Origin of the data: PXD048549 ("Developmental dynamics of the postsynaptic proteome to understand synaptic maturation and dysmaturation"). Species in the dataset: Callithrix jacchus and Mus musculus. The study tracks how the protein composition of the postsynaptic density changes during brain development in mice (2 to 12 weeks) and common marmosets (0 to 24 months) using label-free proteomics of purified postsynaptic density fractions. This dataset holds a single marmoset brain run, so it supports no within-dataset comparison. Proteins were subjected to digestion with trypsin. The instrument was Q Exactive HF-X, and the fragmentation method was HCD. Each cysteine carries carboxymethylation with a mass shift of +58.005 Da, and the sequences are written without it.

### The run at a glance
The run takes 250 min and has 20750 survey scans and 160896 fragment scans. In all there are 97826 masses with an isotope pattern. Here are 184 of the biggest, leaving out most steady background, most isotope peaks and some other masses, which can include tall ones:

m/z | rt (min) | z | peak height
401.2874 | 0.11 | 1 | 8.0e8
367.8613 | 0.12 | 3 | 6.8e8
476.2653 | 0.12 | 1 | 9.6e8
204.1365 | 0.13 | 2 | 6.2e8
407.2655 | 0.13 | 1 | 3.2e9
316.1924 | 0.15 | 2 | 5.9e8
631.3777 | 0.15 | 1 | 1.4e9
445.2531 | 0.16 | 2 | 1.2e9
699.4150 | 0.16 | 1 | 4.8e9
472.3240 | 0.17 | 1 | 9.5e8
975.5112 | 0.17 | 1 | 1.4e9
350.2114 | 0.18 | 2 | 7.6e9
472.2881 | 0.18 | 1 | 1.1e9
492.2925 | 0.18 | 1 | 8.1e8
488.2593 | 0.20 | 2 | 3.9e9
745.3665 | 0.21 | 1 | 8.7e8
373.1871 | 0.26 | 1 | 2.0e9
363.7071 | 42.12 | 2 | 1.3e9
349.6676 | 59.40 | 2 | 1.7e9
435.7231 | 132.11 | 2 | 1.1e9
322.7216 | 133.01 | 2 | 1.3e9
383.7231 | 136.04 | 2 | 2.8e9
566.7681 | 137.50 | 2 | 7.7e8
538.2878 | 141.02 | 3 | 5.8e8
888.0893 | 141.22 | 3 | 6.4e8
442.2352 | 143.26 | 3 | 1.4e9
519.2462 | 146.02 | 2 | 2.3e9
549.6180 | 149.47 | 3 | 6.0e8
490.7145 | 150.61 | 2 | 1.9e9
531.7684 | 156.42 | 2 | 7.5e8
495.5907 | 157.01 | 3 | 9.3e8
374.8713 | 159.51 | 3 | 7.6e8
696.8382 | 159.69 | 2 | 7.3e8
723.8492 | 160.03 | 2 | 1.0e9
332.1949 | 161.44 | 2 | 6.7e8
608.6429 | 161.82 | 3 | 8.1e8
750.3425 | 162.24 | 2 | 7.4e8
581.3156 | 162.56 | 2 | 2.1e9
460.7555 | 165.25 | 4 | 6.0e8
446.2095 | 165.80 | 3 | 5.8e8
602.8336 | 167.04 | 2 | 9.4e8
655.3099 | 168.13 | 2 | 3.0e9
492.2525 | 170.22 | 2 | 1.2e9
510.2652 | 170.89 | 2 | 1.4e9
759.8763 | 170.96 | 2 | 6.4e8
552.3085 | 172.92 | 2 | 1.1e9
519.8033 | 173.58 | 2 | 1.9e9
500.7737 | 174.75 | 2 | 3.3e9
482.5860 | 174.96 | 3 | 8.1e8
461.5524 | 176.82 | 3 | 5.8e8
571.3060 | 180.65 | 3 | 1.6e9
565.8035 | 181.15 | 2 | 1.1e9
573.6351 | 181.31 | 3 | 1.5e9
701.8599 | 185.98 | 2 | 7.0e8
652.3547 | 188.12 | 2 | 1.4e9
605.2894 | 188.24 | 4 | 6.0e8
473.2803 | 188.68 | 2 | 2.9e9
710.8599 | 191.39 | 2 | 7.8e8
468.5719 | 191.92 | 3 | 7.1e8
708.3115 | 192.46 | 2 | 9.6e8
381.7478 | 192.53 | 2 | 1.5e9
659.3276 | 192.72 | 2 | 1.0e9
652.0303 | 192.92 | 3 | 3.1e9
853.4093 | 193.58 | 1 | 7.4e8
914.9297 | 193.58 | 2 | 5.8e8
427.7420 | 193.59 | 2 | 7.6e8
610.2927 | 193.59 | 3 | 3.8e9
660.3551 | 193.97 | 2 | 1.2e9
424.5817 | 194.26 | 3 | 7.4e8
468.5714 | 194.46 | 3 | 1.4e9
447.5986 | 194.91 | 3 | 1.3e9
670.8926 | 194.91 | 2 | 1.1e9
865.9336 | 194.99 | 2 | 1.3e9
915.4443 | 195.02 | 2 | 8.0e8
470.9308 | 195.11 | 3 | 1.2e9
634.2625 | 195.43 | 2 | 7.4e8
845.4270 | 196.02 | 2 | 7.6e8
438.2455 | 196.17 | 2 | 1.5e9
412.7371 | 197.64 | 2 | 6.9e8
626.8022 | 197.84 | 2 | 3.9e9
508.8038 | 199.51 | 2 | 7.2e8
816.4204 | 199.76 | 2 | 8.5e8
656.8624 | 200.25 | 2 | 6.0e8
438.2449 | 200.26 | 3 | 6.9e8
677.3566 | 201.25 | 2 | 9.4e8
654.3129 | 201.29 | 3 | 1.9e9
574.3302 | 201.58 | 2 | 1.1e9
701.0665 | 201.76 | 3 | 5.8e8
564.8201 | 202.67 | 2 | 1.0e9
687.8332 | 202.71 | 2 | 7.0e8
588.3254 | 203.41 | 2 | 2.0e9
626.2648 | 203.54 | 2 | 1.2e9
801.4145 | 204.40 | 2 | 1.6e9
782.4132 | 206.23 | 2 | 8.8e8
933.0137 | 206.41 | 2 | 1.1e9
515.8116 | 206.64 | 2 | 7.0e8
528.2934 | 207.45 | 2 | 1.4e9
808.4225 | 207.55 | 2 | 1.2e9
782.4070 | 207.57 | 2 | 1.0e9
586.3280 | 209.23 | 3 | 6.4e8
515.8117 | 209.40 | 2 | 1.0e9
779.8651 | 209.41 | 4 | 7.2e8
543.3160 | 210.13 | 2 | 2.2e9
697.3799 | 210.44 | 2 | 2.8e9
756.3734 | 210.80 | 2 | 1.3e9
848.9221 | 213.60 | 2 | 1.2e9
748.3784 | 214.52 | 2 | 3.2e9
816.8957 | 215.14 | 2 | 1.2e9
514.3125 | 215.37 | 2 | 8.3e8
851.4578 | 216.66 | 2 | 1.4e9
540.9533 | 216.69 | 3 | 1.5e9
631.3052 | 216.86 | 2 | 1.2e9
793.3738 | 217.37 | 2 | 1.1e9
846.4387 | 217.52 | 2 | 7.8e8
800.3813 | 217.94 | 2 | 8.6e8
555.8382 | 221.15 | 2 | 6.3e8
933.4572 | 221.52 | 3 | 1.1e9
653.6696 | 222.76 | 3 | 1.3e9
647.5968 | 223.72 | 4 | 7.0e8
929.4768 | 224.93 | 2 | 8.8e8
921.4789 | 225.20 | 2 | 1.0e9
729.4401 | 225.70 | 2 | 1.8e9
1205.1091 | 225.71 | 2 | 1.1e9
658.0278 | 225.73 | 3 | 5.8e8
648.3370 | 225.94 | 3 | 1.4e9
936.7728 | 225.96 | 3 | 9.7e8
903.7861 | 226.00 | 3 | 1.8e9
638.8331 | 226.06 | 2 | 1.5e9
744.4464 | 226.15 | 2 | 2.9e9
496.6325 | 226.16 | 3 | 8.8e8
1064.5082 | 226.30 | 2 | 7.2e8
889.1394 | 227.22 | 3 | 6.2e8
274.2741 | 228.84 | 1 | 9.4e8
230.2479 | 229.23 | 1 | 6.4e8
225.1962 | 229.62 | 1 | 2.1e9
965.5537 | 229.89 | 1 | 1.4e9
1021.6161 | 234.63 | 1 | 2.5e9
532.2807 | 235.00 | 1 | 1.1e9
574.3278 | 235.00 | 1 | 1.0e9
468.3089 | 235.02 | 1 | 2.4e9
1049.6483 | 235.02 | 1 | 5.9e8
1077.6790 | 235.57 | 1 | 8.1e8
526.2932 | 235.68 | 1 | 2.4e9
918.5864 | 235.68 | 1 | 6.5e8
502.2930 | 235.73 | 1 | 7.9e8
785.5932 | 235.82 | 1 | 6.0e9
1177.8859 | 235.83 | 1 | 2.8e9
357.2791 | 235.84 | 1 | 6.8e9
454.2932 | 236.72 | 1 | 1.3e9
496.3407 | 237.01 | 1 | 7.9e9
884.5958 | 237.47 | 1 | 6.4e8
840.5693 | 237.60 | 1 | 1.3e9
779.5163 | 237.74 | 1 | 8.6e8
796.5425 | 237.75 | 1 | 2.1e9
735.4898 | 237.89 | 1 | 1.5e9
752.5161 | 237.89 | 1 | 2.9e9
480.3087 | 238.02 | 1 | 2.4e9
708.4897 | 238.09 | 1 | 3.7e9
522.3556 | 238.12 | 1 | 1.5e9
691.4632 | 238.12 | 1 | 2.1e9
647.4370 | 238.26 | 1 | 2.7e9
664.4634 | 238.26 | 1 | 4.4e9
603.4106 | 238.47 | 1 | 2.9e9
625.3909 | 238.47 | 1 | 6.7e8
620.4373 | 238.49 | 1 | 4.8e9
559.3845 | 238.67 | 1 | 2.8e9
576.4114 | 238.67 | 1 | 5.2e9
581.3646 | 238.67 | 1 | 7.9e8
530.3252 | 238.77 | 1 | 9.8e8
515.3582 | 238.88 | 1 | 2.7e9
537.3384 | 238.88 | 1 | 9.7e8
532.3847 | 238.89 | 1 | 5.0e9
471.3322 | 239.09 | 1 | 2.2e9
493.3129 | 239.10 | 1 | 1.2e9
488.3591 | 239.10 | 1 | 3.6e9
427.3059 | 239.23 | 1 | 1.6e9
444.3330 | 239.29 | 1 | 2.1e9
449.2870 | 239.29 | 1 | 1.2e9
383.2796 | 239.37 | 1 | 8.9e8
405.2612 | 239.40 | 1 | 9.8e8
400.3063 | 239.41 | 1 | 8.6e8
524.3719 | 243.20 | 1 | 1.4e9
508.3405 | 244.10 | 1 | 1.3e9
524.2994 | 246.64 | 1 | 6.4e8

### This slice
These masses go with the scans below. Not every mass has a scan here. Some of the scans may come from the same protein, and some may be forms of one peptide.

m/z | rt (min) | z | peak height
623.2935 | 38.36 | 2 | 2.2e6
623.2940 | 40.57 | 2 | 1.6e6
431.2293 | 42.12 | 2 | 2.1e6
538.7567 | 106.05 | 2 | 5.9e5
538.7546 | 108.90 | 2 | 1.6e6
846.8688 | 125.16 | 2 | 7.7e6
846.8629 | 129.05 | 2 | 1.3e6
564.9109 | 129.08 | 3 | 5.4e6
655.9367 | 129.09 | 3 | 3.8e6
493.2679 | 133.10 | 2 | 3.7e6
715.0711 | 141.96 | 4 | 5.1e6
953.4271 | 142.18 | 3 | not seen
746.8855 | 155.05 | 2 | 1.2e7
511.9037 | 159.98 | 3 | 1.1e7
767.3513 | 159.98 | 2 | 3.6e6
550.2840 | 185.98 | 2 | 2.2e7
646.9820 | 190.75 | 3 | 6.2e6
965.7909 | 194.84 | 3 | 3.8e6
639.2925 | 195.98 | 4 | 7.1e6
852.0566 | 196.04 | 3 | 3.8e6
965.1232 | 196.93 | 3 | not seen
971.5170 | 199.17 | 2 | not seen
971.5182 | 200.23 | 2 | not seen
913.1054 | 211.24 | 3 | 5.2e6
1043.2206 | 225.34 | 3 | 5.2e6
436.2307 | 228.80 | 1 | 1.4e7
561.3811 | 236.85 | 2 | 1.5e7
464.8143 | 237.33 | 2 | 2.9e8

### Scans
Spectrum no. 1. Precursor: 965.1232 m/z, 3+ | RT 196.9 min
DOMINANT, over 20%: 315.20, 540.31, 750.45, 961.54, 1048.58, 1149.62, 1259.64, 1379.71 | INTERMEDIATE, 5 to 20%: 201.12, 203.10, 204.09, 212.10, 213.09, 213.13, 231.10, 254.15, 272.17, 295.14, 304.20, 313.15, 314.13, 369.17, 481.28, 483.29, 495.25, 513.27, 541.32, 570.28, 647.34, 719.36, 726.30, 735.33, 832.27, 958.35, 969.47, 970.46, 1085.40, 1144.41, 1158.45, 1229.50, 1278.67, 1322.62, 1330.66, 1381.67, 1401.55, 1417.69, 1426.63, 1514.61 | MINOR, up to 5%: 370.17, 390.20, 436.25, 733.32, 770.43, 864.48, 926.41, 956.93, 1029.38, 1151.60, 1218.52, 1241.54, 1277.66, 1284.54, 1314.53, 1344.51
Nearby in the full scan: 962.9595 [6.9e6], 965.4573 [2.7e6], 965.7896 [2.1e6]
Best hit: ISPSQGPSGDCAAN(deam)GLTETSPNPLGPAPAK
Reliability: high
Could also be: -
Matched peaks: 201.12 -> b(2), 203.10 -> int TE-CO, 212.10 -> int PN, 213.09 -> int TE-H2O, 231.10 -> int TE, 295.14 -> int PSQ-H2O, 313.15 -> int PSQ, 315.20 -> y(3), 370.17 -> int PSQG, 436.25 -> int PLGPA, 481.28 -> y(10)++, 483.29 -> y(5), 495.25 -> b(5)-H2O, 513.27 -> b(5), 540.31 -> y(6), 570.28 -> b(6), 750.45 -> y(8), 926.41 -> b(10), 961.54 -> y(10), 1048.58 -> y(11), 1149.62 -> y(12), 1229.50 -> b(13), 1278.67 -> y(13), 1379.71 -> y(14), 1401.55 -> b(15)

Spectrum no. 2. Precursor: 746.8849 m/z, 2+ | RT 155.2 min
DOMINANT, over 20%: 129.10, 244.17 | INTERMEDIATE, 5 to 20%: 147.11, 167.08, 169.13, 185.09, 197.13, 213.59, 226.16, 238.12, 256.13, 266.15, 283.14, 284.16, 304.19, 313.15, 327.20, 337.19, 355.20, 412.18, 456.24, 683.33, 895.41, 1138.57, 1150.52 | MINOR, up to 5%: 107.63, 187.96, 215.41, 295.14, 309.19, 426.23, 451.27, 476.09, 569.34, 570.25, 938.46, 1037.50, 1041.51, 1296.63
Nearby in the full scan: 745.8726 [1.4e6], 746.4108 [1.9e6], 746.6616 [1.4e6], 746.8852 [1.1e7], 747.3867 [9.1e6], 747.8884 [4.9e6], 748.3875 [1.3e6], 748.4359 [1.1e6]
Best hit: VPSAPGQESAIPDPK
Reliability: very high
Could also be: -
Matched peaks: 129.10 -> y(1)-H2O, 147.11 -> y(1), 167.08 -> int PS-H2O, 169.13 -> a(2), 185.09 -> int PS, 197.13 -> b(2), 226.16 -> y(2)-H2O, 238.12 -> int PSA-H2O, 244.17 -> y(2), 256.13 -> int PSA, 266.15 -> b(3)-H2O, 283.14 -> int PGQ, 284.16 -> b(3), 313.15 -> int SAPG, 327.20 -> a(4), 337.19 -> b(4)-H2O, 355.20 -> b(4), 412.18 -> int PGQE, 456.24 -> y(4), 569.34 -> y(5), 570.25 -> int PGQESA, 1041.51 -> y(10), 1138.57 -> y(11), 1296.63 -> y(13)

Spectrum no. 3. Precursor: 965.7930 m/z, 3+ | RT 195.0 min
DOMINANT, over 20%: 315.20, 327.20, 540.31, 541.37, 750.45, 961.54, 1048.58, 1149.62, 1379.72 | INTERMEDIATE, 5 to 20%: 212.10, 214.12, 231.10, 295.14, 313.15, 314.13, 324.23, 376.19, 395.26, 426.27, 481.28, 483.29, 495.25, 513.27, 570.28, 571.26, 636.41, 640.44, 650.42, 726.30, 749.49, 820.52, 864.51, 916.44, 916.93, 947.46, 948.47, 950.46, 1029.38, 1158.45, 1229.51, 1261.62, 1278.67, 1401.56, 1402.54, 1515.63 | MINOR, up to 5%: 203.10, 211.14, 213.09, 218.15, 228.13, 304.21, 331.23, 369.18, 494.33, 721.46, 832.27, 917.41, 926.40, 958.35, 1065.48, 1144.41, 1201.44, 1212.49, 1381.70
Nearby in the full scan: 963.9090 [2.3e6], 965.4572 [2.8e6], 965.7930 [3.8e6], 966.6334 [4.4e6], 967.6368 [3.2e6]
Best hit: ISPSQGPSGDCAAN(deam)GLTETSPNPLGPAPAK with an M+2 precursor
Reliability: high
Could also be: -
Matched peaks: 203.10 -> int TE-CO, 211.14 -> int PL, 212.10 -> int PN, 213.09 -> int TE-H2O, 218.15 -> y(2), 231.10 -> int TE, 295.14 -> int PSQ-H2O, 313.15 -> int PSQ, 315.20 -> y(3), 327.20 -> y(7)++, 481.28 -> y(10)++, 483.29 -> y(5), 495.25 -> b(5)-H2O, 513.27 -> b(5), 540.31 -> y(6), 570.28 -> b(6), 750.45 -> y(8), 961.54 -> y(10), 1048.58 -> y(11), 1149.62 -> y(12), 1212.49 -> b(13)-NH3, 1229.51 -> b(13), 1278.67 -> y(13), 1379.72 -> y(14), 1401.56 -> b(15)

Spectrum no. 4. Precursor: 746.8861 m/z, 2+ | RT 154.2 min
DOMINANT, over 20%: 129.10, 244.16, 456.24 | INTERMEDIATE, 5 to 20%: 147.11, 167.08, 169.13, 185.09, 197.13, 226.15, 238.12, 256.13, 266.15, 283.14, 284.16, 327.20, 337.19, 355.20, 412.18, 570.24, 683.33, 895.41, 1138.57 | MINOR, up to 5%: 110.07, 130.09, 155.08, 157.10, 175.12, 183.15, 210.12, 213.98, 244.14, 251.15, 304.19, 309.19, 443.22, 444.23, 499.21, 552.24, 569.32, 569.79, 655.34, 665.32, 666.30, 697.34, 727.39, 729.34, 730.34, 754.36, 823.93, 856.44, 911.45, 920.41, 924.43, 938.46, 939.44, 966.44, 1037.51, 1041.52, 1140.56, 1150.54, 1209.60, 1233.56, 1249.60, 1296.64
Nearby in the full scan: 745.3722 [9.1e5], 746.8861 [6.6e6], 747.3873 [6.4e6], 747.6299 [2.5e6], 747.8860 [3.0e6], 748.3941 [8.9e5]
Same precursor as scan 2. The peaks in common include that scan's b(3), b(4), y(1), y(2), y(4), y(10), y(11) and y(13).
Best hit: VPSAPGQESAIPDPK
Reliability: very high
Could also be: -
Matched peaks: 129.10 -> y(1)-H2O, 130.09 -> y(1)-NH3, 147.11 -> y(1), 155.08 -> int PG, 157.10 -> int PS-CO, 167.08 -> int PS-H2O, 169.13 -> a(2), 185.09 -> int PS, 197.13 -> b(2), 226.15 -> y(2)-H2O, 238.12 -> int PSA-H2O, 244.16 -> y(2), 256.13 -> int PSA, 266.15 -> b(3)-H2O, 283.14 -> int PGQ, 284.16 -> b(3), 327.20 -> a(4), 337.19 -> b(4)-H2O, 355.20 -> b(4), 412.18 -> int PGQE, 456.24 -> y(4), 499.21 -> int PGQES, 569.32 -> y(5), 569.79 -> y(11)++, 697.34 -> y(14)++, 727.39 -> y(7), 856.44 -> y(8), 924.43 -> b(10), 1037.51 -> b(11), 1041.52 -> y(10), 1138.57 -> y(11), 1209.60 -> y(12), 1249.60 -> b(13), 1296.64 -> y(13)

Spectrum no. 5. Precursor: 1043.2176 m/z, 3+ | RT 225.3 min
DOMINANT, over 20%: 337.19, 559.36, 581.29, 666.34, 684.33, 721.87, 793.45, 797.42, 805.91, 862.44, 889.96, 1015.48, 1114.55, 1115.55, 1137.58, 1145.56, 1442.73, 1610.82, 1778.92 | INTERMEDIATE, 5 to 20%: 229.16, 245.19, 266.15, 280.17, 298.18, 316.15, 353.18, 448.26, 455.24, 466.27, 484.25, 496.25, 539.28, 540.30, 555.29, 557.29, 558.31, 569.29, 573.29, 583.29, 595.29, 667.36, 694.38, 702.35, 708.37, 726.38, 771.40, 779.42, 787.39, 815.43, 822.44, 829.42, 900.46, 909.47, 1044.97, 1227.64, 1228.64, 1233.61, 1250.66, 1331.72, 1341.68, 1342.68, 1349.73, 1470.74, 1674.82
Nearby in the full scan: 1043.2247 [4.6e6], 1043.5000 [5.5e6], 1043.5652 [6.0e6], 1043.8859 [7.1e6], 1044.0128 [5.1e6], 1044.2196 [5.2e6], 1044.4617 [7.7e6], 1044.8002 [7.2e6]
Best hit: TPLSSAPPASLDLVPAPAPSLPADMGDGTLLR
Reliability: high
Could also be: -
Matched peaks: 266.15 -> int APP, 280.17 -> int PLS-H2O, 298.18 -> int PLS, 316.15 -> int SLD, 337.19 -> int APPA, 353.18 -> int SAPP, 466.27 -> int PPASL, 539.28 -> b(6)-H2O, 557.29 -> b(6), 559.36 -> y(5), 573.29 -> y(11)++, 581.29 -> int PPASLD, 721.87 -> y(14)++, 805.91 -> y(16)++, 822.44 -> b(9), 862.44 -> y(8), 889.96 -> y(18)++, 909.47 -> b(10), 1137.58 -> b(12), 1145.56 -> y(11), 1228.64 -> y(25)-H2O++, 1250.66 -> b(13), 1331.72 -> b(14)-H2O, 1349.73 -> b(14), 1442.73 -> y(14), 1610.82 -> y(16), 1778.92 -> y(18)
Further peaks fit a co-eluting peptide: FTYGFQNIVDAYGIGTYR (2+), giving 496.25 -> y(4), 829.42 -> y(7), 900.46 -> y(8), 1015.48 -> y(9), 1114.55 -> y(10), 1227.64 -> y(11), 1341.68 -> y(12)

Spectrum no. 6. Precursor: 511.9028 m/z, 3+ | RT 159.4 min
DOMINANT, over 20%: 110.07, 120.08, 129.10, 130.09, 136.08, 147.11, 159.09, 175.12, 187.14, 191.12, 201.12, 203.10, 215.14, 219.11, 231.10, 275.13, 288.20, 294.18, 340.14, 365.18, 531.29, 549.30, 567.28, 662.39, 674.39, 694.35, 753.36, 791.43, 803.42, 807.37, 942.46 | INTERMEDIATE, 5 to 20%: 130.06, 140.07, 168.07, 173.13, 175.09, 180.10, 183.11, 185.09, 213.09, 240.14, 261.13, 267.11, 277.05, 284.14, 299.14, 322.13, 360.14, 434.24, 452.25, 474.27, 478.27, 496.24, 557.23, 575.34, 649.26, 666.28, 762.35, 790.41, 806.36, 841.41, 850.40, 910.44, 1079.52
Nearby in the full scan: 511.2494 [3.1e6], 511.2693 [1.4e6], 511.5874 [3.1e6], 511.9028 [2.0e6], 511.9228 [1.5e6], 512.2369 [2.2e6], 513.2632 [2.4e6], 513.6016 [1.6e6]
Best hit: EHTTQSPWASDFK
Reliability: very high
Could also be: -
Matched peaks: 110.07 -> imm H, 120.08 -> imm F, 129.10 -> y(1)-H2O, 130.09 -> y(1)-NH3, 147.11 -> y(1), 159.09 -> imm W, 267.11 -> b(2), 284.14 -> y(5)++, 294.18 -> y(2), 299.14 -> b(5)++, 496.24 -> y(4), 557.23 -> int PWASD, 567.28 -> y(5), 666.28 -> b(6)-H2O, 753.36 -> y(6), 850.40 -> y(7)

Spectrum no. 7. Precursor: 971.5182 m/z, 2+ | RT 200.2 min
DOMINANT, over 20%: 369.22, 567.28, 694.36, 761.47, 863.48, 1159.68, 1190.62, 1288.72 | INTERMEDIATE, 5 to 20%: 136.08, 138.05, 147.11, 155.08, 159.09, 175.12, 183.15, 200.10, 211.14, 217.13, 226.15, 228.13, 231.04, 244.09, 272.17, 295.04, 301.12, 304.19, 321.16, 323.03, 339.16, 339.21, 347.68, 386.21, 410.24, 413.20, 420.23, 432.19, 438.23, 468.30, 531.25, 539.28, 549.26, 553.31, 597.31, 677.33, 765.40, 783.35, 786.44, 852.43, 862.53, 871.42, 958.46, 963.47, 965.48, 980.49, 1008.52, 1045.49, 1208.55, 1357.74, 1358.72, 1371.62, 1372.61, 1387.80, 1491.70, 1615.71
Best hit: SEPGPSVEPSLTPPVVPPR
Reliability: very high
Could also be: -
Matched peaks: 175.12 -> y(1), 272.17 -> y(2), 369.22 -> y(3), 413.20 -> int PSVE, 438.23 -> int PGPSV, 468.30 -> y(4), 567.28 -> int PGPSVE, 761.47 -> y(7), 783.35 -> b(8), 786.44 -> y(15)++, 862.53 -> y(8), 863.48 -> y(17)++, 1159.68 -> y(11), 1288.72 -> y(12), 1387.80 -> y(13)

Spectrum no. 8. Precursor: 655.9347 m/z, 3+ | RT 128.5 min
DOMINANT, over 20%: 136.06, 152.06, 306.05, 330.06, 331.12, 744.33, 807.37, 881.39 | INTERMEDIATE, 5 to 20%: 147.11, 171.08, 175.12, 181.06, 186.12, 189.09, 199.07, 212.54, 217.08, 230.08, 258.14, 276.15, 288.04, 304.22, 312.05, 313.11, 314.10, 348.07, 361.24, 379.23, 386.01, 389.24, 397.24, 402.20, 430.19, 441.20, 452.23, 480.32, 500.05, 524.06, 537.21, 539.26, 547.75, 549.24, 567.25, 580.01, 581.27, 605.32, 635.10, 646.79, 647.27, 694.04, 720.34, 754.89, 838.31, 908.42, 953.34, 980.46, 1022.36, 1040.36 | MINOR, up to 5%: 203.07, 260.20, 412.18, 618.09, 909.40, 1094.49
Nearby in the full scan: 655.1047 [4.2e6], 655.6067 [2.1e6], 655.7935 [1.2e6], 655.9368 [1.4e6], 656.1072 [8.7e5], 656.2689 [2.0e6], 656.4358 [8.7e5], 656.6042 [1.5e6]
Best hit: ESGGSHWDDSTSDSELEK
Reliability: very high
Could also be: -
Matched peaks: 147.11 -> y(1), 189.09 -> a(2), 199.07 -> b(2)-H2O, 217.08 -> b(2), 258.14 -> y(2)-H2O, 276.15 -> y(2), 313.11 -> b(4)-H2O, 331.12 -> b(4), 389.24 -> y(3), 537.21 -> b(6)-H2O, 720.34 -> y(6), 807.37 -> y(7), 838.31 -> b(8)-H2O, 908.42 -> y(8), 953.34 -> b(9)-H2O

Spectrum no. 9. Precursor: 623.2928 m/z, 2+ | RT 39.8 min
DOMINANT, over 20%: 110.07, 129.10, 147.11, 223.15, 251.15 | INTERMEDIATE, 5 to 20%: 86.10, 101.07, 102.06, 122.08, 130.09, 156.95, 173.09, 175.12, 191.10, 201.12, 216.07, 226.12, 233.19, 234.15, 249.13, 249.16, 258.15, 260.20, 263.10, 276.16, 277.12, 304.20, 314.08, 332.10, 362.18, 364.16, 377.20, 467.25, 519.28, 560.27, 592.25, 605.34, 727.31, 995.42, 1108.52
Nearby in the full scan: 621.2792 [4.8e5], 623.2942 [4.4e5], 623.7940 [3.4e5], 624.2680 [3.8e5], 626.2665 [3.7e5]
Best hit: HLECSVAATEK
Reliability: very high
Could also be: -
Matched peaks: 86.10 -> imm L/I, 102.06 -> imm E, 110.07 -> imm H, 129.10 -> y(1)-H2O, 130.09 -> y(1)-NH3, 147.11 -> y(1), 173.09 -> int AT, 223.15 -> a(2), 251.15 -> b(2), 258.15 -> y(2)-H2O, 276.16 -> y(2), 362.18 -> b(3)-H2O, 364.16 -> b(6)++, 377.20 -> y(3), 519.28 -> y(5), 727.31 -> b(6), 995.42 -> y(9), 1108.52 -> y(10)

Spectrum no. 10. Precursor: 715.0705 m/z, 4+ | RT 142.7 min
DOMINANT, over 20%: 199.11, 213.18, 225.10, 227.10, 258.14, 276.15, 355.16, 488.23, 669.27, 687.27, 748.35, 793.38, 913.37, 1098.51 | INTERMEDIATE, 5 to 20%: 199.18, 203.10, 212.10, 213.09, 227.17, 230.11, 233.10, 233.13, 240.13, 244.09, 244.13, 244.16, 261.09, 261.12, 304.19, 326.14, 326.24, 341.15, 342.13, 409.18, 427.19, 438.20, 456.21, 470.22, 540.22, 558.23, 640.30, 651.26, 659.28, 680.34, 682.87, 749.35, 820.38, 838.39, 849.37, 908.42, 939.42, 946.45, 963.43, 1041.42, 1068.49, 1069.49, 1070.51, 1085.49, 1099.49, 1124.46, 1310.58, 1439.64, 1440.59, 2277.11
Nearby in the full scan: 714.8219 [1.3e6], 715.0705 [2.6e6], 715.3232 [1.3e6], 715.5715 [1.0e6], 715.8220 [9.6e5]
Best hit: SHTTMEPEQTEPEQREPTPYPDEK with an M+1 precursor
Reliability: very high
Could also be: -
Matched peaks: 199.11 -> int PT, 203.10 -> int TT, 212.10 -> int QT-H2O, 213.09 -> int PD, 225.10 -> b(2), 227.10 -> int EP, 230.11 -> int QT, 233.10 -> int TM, 233.13 -> int PY-CO, 258.14 -> y(2)-H2O, 261.09 -> int ME, 261.12 -> int PY, 276.15 -> y(2), 326.14 -> b(3), 342.13 -> int PDE, 355.16 -> int PEQ, 409.18 -> b(4)-H2O, 427.19 -> b(4), 456.21 -> int PEQT, 470.22 -> y(4)-H2O, 488.23 -> y(4), 540.22 -> b(5)-H2O, 558.23 -> b(5), 640.30 -> int PEQRE, 659.28 -> a(6), 669.27 -> b(6)-H2O, 680.34 -> y(11)++, 687.27 -> b(6), 748.35 -> y(6), 793.38 -> y(13)++, 849.37 -> y(14)-NH3++, 908.42 -> y(15)++, 913.37 -> b(8), 946.45 -> y(8), 963.43 -> y(16)-H2O++, 1041.42 -> b(9), 1085.49 -> y(18)++, 1124.46 -> b(10)-H2O

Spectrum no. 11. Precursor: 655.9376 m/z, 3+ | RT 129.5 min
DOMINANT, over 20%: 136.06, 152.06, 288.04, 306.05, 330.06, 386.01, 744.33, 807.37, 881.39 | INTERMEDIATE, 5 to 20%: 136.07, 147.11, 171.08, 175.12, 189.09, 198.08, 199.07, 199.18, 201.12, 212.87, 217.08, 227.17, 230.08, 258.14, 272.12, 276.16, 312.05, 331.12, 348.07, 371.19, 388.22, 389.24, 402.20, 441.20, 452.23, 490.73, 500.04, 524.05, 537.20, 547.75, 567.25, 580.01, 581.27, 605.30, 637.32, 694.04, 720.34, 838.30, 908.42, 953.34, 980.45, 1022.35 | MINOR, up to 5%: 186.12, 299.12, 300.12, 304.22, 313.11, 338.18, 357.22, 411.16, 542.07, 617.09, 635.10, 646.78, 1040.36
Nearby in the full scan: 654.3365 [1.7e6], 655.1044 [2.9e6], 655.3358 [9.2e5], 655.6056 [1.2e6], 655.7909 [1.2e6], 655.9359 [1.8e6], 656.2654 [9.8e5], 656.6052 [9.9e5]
The same precursor as scan 8. Recurring here: scan 8's b(2), b(4), y(1), y(2), y(3), y(6), y(7) and y(8).
Best hit: ESGGSHWDDSTSDSELEK
Reliability: very high
Could also be: -
Matched peaks: 147.11 -> y(1), 189.09 -> a(2), 199.07 -> b(2)-H2O, 217.08 -> b(2), 258.14 -> y(2)-H2O, 276.16 -> y(2), 313.11 -> b(4)-H2O, 331.12 -> b(4), 389.24 -> y(3), 537.20 -> b(6)-H2O, 720.34 -> y(6), 807.37 -> y(7), 838.30 -> b(8)-H2O, 908.42 -> y(8), 953.34 -> b(9)-H2O, 1040.36 -> b(10)-H2O

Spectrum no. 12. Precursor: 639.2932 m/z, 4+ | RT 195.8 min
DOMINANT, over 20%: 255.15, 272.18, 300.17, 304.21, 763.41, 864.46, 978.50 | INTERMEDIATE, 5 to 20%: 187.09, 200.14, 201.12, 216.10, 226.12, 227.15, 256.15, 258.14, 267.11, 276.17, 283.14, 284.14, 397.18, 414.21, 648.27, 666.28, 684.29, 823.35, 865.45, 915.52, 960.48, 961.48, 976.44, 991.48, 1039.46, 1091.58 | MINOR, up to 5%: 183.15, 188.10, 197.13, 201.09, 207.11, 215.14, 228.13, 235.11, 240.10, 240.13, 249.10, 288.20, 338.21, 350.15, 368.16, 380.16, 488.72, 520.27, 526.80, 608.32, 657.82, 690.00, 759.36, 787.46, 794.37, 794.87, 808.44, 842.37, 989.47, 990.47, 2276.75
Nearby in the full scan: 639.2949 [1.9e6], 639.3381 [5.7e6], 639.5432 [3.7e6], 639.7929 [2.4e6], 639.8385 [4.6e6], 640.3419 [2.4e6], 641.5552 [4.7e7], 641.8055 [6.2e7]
Best hit: EHTTQSPWASDFKDFQESSAQK
Reliability: high
Could also be: -
Matched peaks: 235.11 -> b(4)++, 249.10 -> b(2)-H2O, 258.14 -> y(2)-NH3, 267.11 -> b(2), 350.15 -> b(3)-H2O, 368.16 -> b(3), 520.27 -> y(5), 657.82 -> y(11)++, 666.28 -> b(6)-H2O, 684.29 -> b(6), 759.36 -> y(7)-H2O, 794.37 -> y(14)++, 794.87 -> y(14)++ 13C, 1039.46 -> y(9)
Further peaks fit a co-eluting peptide: WLNTPNTYLR (2+), giving 288.20 -> y(2), 300.17 -> b(2), 414.21 -> b(3), 763.41 -> y(6), 864.46 -> y(7), 978.50 -> y(8), 990.47 -> b(8)

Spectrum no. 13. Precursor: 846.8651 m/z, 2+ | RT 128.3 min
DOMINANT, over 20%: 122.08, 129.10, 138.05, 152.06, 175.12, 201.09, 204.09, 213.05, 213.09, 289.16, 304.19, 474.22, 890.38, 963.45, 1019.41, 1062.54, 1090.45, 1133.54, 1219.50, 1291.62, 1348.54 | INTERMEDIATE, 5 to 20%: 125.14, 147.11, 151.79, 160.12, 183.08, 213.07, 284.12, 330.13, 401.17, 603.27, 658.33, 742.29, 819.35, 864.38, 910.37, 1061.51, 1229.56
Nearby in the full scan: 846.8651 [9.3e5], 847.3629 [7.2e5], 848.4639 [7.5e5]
Best hit: SEKEEAEACPAWER
Reliability: very high
Could also be: -
Matched peaks: 175.12 -> y(1), 330.13 -> int EEA, 401.17 -> int EAEA, 474.22 -> b(4), 603.27 -> b(5), 658.33 -> y(5), 819.35 -> y(6), 890.38 -> y(7), 1019.41 -> y(8), 1090.45 -> y(9), 1219.50 -> y(10), 1348.54 -> y(11)

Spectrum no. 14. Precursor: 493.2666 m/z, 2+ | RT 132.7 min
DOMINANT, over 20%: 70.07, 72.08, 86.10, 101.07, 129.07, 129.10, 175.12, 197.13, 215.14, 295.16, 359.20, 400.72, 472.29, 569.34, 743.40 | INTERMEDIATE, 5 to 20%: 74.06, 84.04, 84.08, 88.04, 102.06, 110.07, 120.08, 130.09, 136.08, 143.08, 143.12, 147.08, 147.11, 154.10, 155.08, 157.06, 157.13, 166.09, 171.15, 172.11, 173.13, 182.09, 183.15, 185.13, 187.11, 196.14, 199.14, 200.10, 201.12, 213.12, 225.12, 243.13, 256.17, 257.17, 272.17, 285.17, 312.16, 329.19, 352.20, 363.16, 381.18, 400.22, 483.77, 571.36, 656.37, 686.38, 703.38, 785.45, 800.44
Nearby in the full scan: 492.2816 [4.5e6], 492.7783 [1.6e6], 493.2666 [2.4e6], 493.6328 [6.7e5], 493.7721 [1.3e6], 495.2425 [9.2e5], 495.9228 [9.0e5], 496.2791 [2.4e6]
Best hit: ELSSPISPR
Reliability: high
Could also be: -
Matched peaks: 70.07 -> imm P, 84.04 -> imm E-H2O, 86.10 -> imm L/I, 102.06 -> a(1), 173.13 -> int LS-CO, 175.12 -> y(1), 201.12 -> int LS, 215.14 -> a(2), 225.12 -> b(2)-H2O, 243.13 -> b(2), 272.17 -> y(2), 285.17 -> y(5)++, 312.16 -> b(3)-H2O, 359.20 -> y(3), 472.29 -> y(4), 569.34 -> y(5), 656.37 -> y(6), 743.40 -> y(7)

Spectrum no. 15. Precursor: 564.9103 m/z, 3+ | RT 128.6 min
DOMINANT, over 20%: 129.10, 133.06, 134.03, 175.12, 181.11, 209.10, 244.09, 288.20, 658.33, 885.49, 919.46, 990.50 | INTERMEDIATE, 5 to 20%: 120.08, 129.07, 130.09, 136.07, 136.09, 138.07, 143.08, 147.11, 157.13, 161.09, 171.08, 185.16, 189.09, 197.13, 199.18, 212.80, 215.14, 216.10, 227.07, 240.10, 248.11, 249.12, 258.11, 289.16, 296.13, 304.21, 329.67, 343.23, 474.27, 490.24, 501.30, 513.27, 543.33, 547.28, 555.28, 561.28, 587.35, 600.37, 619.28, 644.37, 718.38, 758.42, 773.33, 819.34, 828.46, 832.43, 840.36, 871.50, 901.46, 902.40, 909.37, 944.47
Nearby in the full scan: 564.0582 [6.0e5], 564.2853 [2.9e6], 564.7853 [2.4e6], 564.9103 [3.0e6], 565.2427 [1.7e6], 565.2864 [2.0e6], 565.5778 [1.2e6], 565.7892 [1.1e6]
Same neutral mass as scan 13, at another charge and at about the same time. Recurring here: scan 13's y(1), y(5) and y(6).
Best hit: SEKEEAEACPAWER
Reliability: high
Could also be: -
Matched peaks: 175.12 -> y(1), 189.09 -> a(2), 329.67 -> y(5)++, 490.24 -> y(3), 561.28 -> y(4), 658.33 -> y(5), 819.34 -> y(6)
Further peaks fit a co-eluting peptide: HASNMLGELR (2+), giving 209.10 -> b(2), 288.20 -> y(2), 587.35 -> y(5), 832.43 -> y(7), 840.36 -> b(8), 919.46 -> y(8), 990.50 -> y(9)

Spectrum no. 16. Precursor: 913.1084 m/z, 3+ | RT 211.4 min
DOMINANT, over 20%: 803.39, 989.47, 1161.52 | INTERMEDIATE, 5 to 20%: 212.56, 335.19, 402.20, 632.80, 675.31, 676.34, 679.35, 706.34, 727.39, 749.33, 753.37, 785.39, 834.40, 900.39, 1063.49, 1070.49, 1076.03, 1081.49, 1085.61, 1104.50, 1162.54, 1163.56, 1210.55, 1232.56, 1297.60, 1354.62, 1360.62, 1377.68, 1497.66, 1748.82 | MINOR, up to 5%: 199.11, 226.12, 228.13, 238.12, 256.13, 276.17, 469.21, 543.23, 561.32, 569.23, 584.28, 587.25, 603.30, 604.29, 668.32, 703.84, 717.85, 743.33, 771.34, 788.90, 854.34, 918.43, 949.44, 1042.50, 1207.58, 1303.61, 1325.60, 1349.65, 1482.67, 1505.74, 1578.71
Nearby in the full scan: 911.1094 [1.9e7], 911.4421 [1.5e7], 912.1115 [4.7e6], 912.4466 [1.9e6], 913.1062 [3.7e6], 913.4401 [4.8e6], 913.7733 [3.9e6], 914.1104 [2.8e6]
Best hit: GLGPTCPTREPPLGAAGDWPPCLSTK
Reliability: very high
Could also be: -
Matched peaks: 199.11 -> int PT, 228.13 -> b(3), 238.12 -> int GPT-H2O, 256.13 -> int GPT, 335.19 -> y(3), 402.20 -> y(7)++, 469.21 -> int PPCL, 569.23 -> b(6)-H2O, 584.28 -> b(11)++, 587.25 -> b(6), 632.80 -> b(12)++, 706.34 -> y(6), 717.85 -> b(14)++, 753.37 -> b(15)++, 785.39 -> y(7)-H2O, 788.90 -> b(16)++, 803.39 -> y(7), 834.40 -> y(16)++, 989.47 -> y(8), 1042.50 -> a(10), 1070.49 -> b(10), 1076.03 -> y(20)++, 1104.50 -> y(9), 1161.52 -> y(10), 1232.56 -> y(11), 1303.61 -> y(12), 1360.62 -> y(13), 1377.68 -> b(13), 1505.74 -> b(15), 1748.82 -> b(18)

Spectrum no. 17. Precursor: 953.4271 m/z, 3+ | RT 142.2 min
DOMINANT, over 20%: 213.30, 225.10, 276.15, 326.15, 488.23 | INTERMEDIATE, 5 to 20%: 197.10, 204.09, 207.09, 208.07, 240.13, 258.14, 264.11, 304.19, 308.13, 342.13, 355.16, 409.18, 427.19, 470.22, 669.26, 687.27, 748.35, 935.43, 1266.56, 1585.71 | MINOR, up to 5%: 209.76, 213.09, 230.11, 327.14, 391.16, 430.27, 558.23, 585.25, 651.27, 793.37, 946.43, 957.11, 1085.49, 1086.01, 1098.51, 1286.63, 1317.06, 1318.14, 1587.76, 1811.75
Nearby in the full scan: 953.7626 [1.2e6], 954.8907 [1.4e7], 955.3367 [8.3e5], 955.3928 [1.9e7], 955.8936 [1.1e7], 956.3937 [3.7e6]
Best hit: SHTTMEPEQTEPEQREPTPYPDEK with an M+2 precursor
Reliability: high
Could also be: -
Matched peaks: 197.10 -> a(2), 207.09 -> b(2)-H2O, 213.09 -> int PD, 225.10 -> b(2), 230.11 -> int QT, 258.14 -> y(2)-H2O, 276.15 -> y(2), 308.13 -> b(3)-H2O, 326.15 -> b(3), 342.13 -> int PDE, 355.16 -> int PEQ, 409.18 -> b(4)-H2O, 427.19 -> b(4), 470.22 -> y(4)-H2O, 488.23 -> y(4), 558.23 -> b(5), 585.25 -> int PEQTE, 669.26 -> b(6)-H2O, 687.27 -> b(6), 748.35 -> y(6), 793.37 -> y(13)++, 1085.49 -> y(18)++

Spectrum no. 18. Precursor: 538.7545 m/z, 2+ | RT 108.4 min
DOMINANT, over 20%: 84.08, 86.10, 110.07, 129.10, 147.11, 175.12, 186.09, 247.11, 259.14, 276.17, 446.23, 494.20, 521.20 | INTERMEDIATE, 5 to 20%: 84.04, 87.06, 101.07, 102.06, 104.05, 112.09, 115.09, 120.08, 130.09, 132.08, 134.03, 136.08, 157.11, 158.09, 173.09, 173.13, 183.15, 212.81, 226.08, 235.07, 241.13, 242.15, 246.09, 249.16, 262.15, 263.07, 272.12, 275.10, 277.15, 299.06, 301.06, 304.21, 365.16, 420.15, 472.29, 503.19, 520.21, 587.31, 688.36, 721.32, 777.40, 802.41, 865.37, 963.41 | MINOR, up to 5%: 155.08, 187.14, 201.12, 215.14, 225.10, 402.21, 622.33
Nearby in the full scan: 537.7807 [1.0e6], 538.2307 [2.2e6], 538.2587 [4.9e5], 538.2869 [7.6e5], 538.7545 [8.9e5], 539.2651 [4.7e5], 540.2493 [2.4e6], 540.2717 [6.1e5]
Best hit: LCNTDSPLR
Reliability: very high
Could also be: -
Matched peaks: 86.10 -> imm L/I, 87.06 -> imm N, 112.09 -> imm R-NH3, 157.11 -> y(1)-H2O, 158.09 -> y(1)-NH3, 175.12 -> y(1), 247.11 -> a(2), 275.10 -> b(2), 472.29 -> y(4), 587.31 -> y(5), 688.36 -> y(6), 802.41 -> y(7), 963.41 -> y(8)

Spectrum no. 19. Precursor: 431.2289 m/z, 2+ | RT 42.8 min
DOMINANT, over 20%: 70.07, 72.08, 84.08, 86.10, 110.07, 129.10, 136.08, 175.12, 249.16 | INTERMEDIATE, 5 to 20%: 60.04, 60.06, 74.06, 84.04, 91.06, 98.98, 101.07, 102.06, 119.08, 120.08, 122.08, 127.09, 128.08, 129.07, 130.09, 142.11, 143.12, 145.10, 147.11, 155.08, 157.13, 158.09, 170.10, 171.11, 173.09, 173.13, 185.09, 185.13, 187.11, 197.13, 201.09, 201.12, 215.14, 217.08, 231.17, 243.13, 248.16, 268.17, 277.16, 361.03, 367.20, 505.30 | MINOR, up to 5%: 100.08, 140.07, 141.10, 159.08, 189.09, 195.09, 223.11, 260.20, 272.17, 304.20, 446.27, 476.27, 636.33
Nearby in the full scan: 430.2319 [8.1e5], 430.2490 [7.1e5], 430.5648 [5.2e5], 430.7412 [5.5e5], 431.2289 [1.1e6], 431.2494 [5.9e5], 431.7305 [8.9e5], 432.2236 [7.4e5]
Best hit: AGPMALSSK
Reliability: very high
Could also be: -
Matched peaks: 60.04 -> imm S, 70.07 -> imm P, 84.08 -> imm K-NH3, 86.10 -> imm L/I, 101.07 -> a(2), 129.07 -> b(2), 129.10 -> y(1)-H2O, 130.09 -> y(1)-NH3, 147.11 -> y(1), 367.20 -> y(7)++, 505.30 -> y(5), 636.33 -> y(6)

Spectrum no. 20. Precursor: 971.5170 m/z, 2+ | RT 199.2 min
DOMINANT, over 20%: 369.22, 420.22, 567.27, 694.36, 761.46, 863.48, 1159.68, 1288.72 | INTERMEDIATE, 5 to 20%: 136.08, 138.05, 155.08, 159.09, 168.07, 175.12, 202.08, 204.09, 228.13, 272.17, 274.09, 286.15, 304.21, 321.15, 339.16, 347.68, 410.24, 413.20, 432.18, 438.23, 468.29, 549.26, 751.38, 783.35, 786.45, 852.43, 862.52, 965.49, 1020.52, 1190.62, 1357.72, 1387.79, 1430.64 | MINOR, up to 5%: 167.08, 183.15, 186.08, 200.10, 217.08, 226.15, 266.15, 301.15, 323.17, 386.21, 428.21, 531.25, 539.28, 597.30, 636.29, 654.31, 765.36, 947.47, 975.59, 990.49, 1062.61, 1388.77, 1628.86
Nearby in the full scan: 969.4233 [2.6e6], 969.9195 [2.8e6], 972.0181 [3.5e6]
Same precursor as scan 7. Shared peaks include that scan's y(4), y(7), y(8), y(11), y(12), y(13), y(15)++ and y(17)++.
Best hit: SEPGPSVEPSLTPPVVPPR
Reliability: very high
Could also be: -
Matched peaks: 155.08 -> int PG, 175.12 -> y(1), 217.08 -> b(2), 272.17 -> y(2), 339.16 -> int PGPS, 369.22 -> y(3), 413.20 -> int PSVE, 438.23 -> int PGPSV, 468.29 -> y(4), 567.27 -> int PGPSVE, 636.29 -> b(7)-H2O, 654.31 -> b(7), 761.46 -> y(7), 783.35 -> b(8), 786.45 -> y(15)++, 862.52 -> y(8), 863.48 -> y(17)++, 975.59 -> y(9), 1159.68 -> y(11), 1288.72 -> y(12), 1387.79 -> y(13)

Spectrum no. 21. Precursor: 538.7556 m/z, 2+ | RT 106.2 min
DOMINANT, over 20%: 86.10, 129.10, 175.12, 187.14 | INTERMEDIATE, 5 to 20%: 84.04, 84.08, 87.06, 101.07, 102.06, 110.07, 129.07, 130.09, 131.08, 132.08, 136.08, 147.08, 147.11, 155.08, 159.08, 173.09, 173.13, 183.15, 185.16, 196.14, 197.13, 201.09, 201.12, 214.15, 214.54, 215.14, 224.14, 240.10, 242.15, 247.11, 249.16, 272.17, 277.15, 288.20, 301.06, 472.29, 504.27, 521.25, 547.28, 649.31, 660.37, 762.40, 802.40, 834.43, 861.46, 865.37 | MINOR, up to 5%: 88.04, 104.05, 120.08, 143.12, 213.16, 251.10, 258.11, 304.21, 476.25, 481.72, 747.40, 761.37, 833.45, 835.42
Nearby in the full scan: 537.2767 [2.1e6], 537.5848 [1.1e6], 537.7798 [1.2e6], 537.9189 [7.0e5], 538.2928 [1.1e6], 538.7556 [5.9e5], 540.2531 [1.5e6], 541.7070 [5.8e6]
The same precursor as scan 18, but 2 min earlier. Shared peaks include scan 18's y(1), y(4) and y(7).
Best hit: LCNTDSPLR
Reliability: low
Could also be: -
Matched peaks: 86.10 -> imm L/I, 87.06 -> imm N, 88.04 -> imm D, 175.12 -> y(1), 247.11 -> a(2), 288.20 -> y(2), 472.29 -> y(4), 802.40 -> y(7)

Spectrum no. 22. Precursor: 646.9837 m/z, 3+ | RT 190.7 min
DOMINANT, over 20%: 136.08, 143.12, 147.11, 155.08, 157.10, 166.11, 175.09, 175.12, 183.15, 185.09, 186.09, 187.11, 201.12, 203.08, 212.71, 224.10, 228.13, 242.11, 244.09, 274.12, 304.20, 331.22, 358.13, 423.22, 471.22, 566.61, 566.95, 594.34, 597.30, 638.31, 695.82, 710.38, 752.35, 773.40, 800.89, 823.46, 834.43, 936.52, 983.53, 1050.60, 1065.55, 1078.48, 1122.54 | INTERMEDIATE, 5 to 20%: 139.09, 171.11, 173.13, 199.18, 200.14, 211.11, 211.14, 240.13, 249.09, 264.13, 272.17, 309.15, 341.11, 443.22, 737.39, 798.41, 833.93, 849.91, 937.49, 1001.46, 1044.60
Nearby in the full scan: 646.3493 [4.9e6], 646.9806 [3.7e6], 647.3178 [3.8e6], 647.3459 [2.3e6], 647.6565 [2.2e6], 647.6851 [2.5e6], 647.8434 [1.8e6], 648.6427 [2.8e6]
Best hit: GPSPPLN(deam)GNILSCSPDRR
Reliability: high
Could also be: -
Matched peaks: 155.08 -> b(2), 166.11 -> y(2)++, 175.12 -> y(1), 224.10 -> b(3)-H2O, 242.11 -> b(3), 331.22 -> y(2), 423.22 -> int PPLN(deam), 566.61 -> y(15)+++, 566.95 -> y(15)+++ 13C, 638.31 -> y(11)++, 695.82 -> y(12)++, 752.35 -> y(13)++, 800.89 -> y(14)++

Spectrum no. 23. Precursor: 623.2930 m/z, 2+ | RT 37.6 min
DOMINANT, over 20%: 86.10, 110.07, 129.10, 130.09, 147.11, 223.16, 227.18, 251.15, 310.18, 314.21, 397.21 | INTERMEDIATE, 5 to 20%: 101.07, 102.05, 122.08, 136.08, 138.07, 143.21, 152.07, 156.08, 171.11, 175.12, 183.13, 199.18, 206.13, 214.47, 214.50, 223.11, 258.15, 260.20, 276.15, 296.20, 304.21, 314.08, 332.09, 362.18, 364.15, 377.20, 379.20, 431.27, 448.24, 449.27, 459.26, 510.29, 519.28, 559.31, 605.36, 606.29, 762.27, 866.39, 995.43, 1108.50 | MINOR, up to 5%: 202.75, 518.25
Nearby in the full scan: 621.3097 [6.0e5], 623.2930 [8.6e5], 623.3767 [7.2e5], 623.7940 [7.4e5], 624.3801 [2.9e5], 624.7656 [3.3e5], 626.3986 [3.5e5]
Same precursor as scan 9, but 2 min earlier. Recurring here: that scan's b(2), y(1), y(2), y(3), y(5), y(9) and y(10).
Best hit: HLECSVAATEK
Reliability: very high
Could also be: -
Matched peaks: 86.10 -> imm L/I, 102.05 -> imm E, 110.07 -> imm H, 129.10 -> y(1)-H2O, 130.09 -> y(1)-NH3, 147.11 -> y(1), 171.11 -> int VA, 223.16 -> a(2), 251.15 -> b(2), 258.15 -> y(2)-H2O, 276.15 -> y(2), 362.18 -> b(3)-H2O, 377.20 -> y(3), 448.24 -> y(4), 519.28 -> y(5), 866.39 -> y(8), 995.43 -> y(9), 1108.50 -> y(10)

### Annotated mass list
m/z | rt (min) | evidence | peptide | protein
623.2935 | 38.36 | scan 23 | HLECSVAATEK | MAP1A
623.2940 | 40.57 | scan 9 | HLECSVAATEK | MAP1A
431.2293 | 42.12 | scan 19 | AGPMALSSK | MAP1A
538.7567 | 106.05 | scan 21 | LCNTDSPLR (uncertain) | Rpsa, if the peptide is right
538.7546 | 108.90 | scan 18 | LCNTDSPLR | Rpsa
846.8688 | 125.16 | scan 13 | SEKEEAEACPAWER | MAP1A
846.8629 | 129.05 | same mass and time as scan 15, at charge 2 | SEKEEAEACPAWER | MAP1A
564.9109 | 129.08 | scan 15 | SEKEEAEACPAWER | MAP1A
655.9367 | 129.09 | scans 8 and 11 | ESGGSHWDDSTSDSELEK | MAP1A
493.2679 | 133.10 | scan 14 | ELSSPISPR | MAP1A
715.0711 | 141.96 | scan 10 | SHTTMEPEQTEPEQREPTPYPDEK with an M+1 precursor | MAP1A
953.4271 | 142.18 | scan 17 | SHTTMEPEQTEPEQREPTPYPDEK with an M+2 precursor | MAP1A
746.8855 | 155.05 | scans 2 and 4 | VPSAPGQESAIPDPK | MAP1A
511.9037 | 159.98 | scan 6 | EHTTQSPWASDFK | MAP1A
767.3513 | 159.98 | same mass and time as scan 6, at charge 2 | EHTTQSPWASDFK | MAP1A
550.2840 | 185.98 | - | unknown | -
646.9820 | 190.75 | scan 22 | GPSPPLN(deam)GNILSCSPDRR | MAP1A
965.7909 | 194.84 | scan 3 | ISPSQGPSGDCAAN(deam)GLTETSPNPLGPAPAK with an M+2 precursor | MAP1A
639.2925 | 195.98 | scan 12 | EHTTQSPWASDFKDFQESSAQK | MAP1A
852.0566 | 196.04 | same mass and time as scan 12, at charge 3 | EHTTQSPWASDFKDFQESSAQK | MAP1A
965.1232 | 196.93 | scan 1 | ISPSQGPSGDCAAN(deam)GLTETSPNPLGPAPAK | MAP1A
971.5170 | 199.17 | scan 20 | SEPGPSVEPSLTPPVVPPR | MAP1A
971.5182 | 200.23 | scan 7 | SEPGPSVEPSLTPPVVPPR | MAP1A
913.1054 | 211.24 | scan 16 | GLGPTCPTREPPLGAAGDWPPCLSTK | MAP1A
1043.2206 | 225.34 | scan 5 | TPLSSAPPASLDLVPAPAPSLPADMGDGTLLR | MAP1A
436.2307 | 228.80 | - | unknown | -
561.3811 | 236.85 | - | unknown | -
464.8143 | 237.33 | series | likely an ethoxylated polymer, in a series 44.026 Da apart in neutral mass | -

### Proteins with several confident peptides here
- Scans 1, 2, 3, 4, 5, 6, 7, 8, 9, 10, 11, 12, 13, 14, 15, 16, 17, 19, 20, 22 and 23: 14 peptides of Microtubule associated protein 1A (MAP1A, F7HYN0). These scans cover residues 1984-2005, 2050-2064, 2180-2203, 2218-2243, 2256-2264, 2287-2305, 2312-2329, 2335-2352, 2543-2629 and 2915-2923 of its 3042 residues.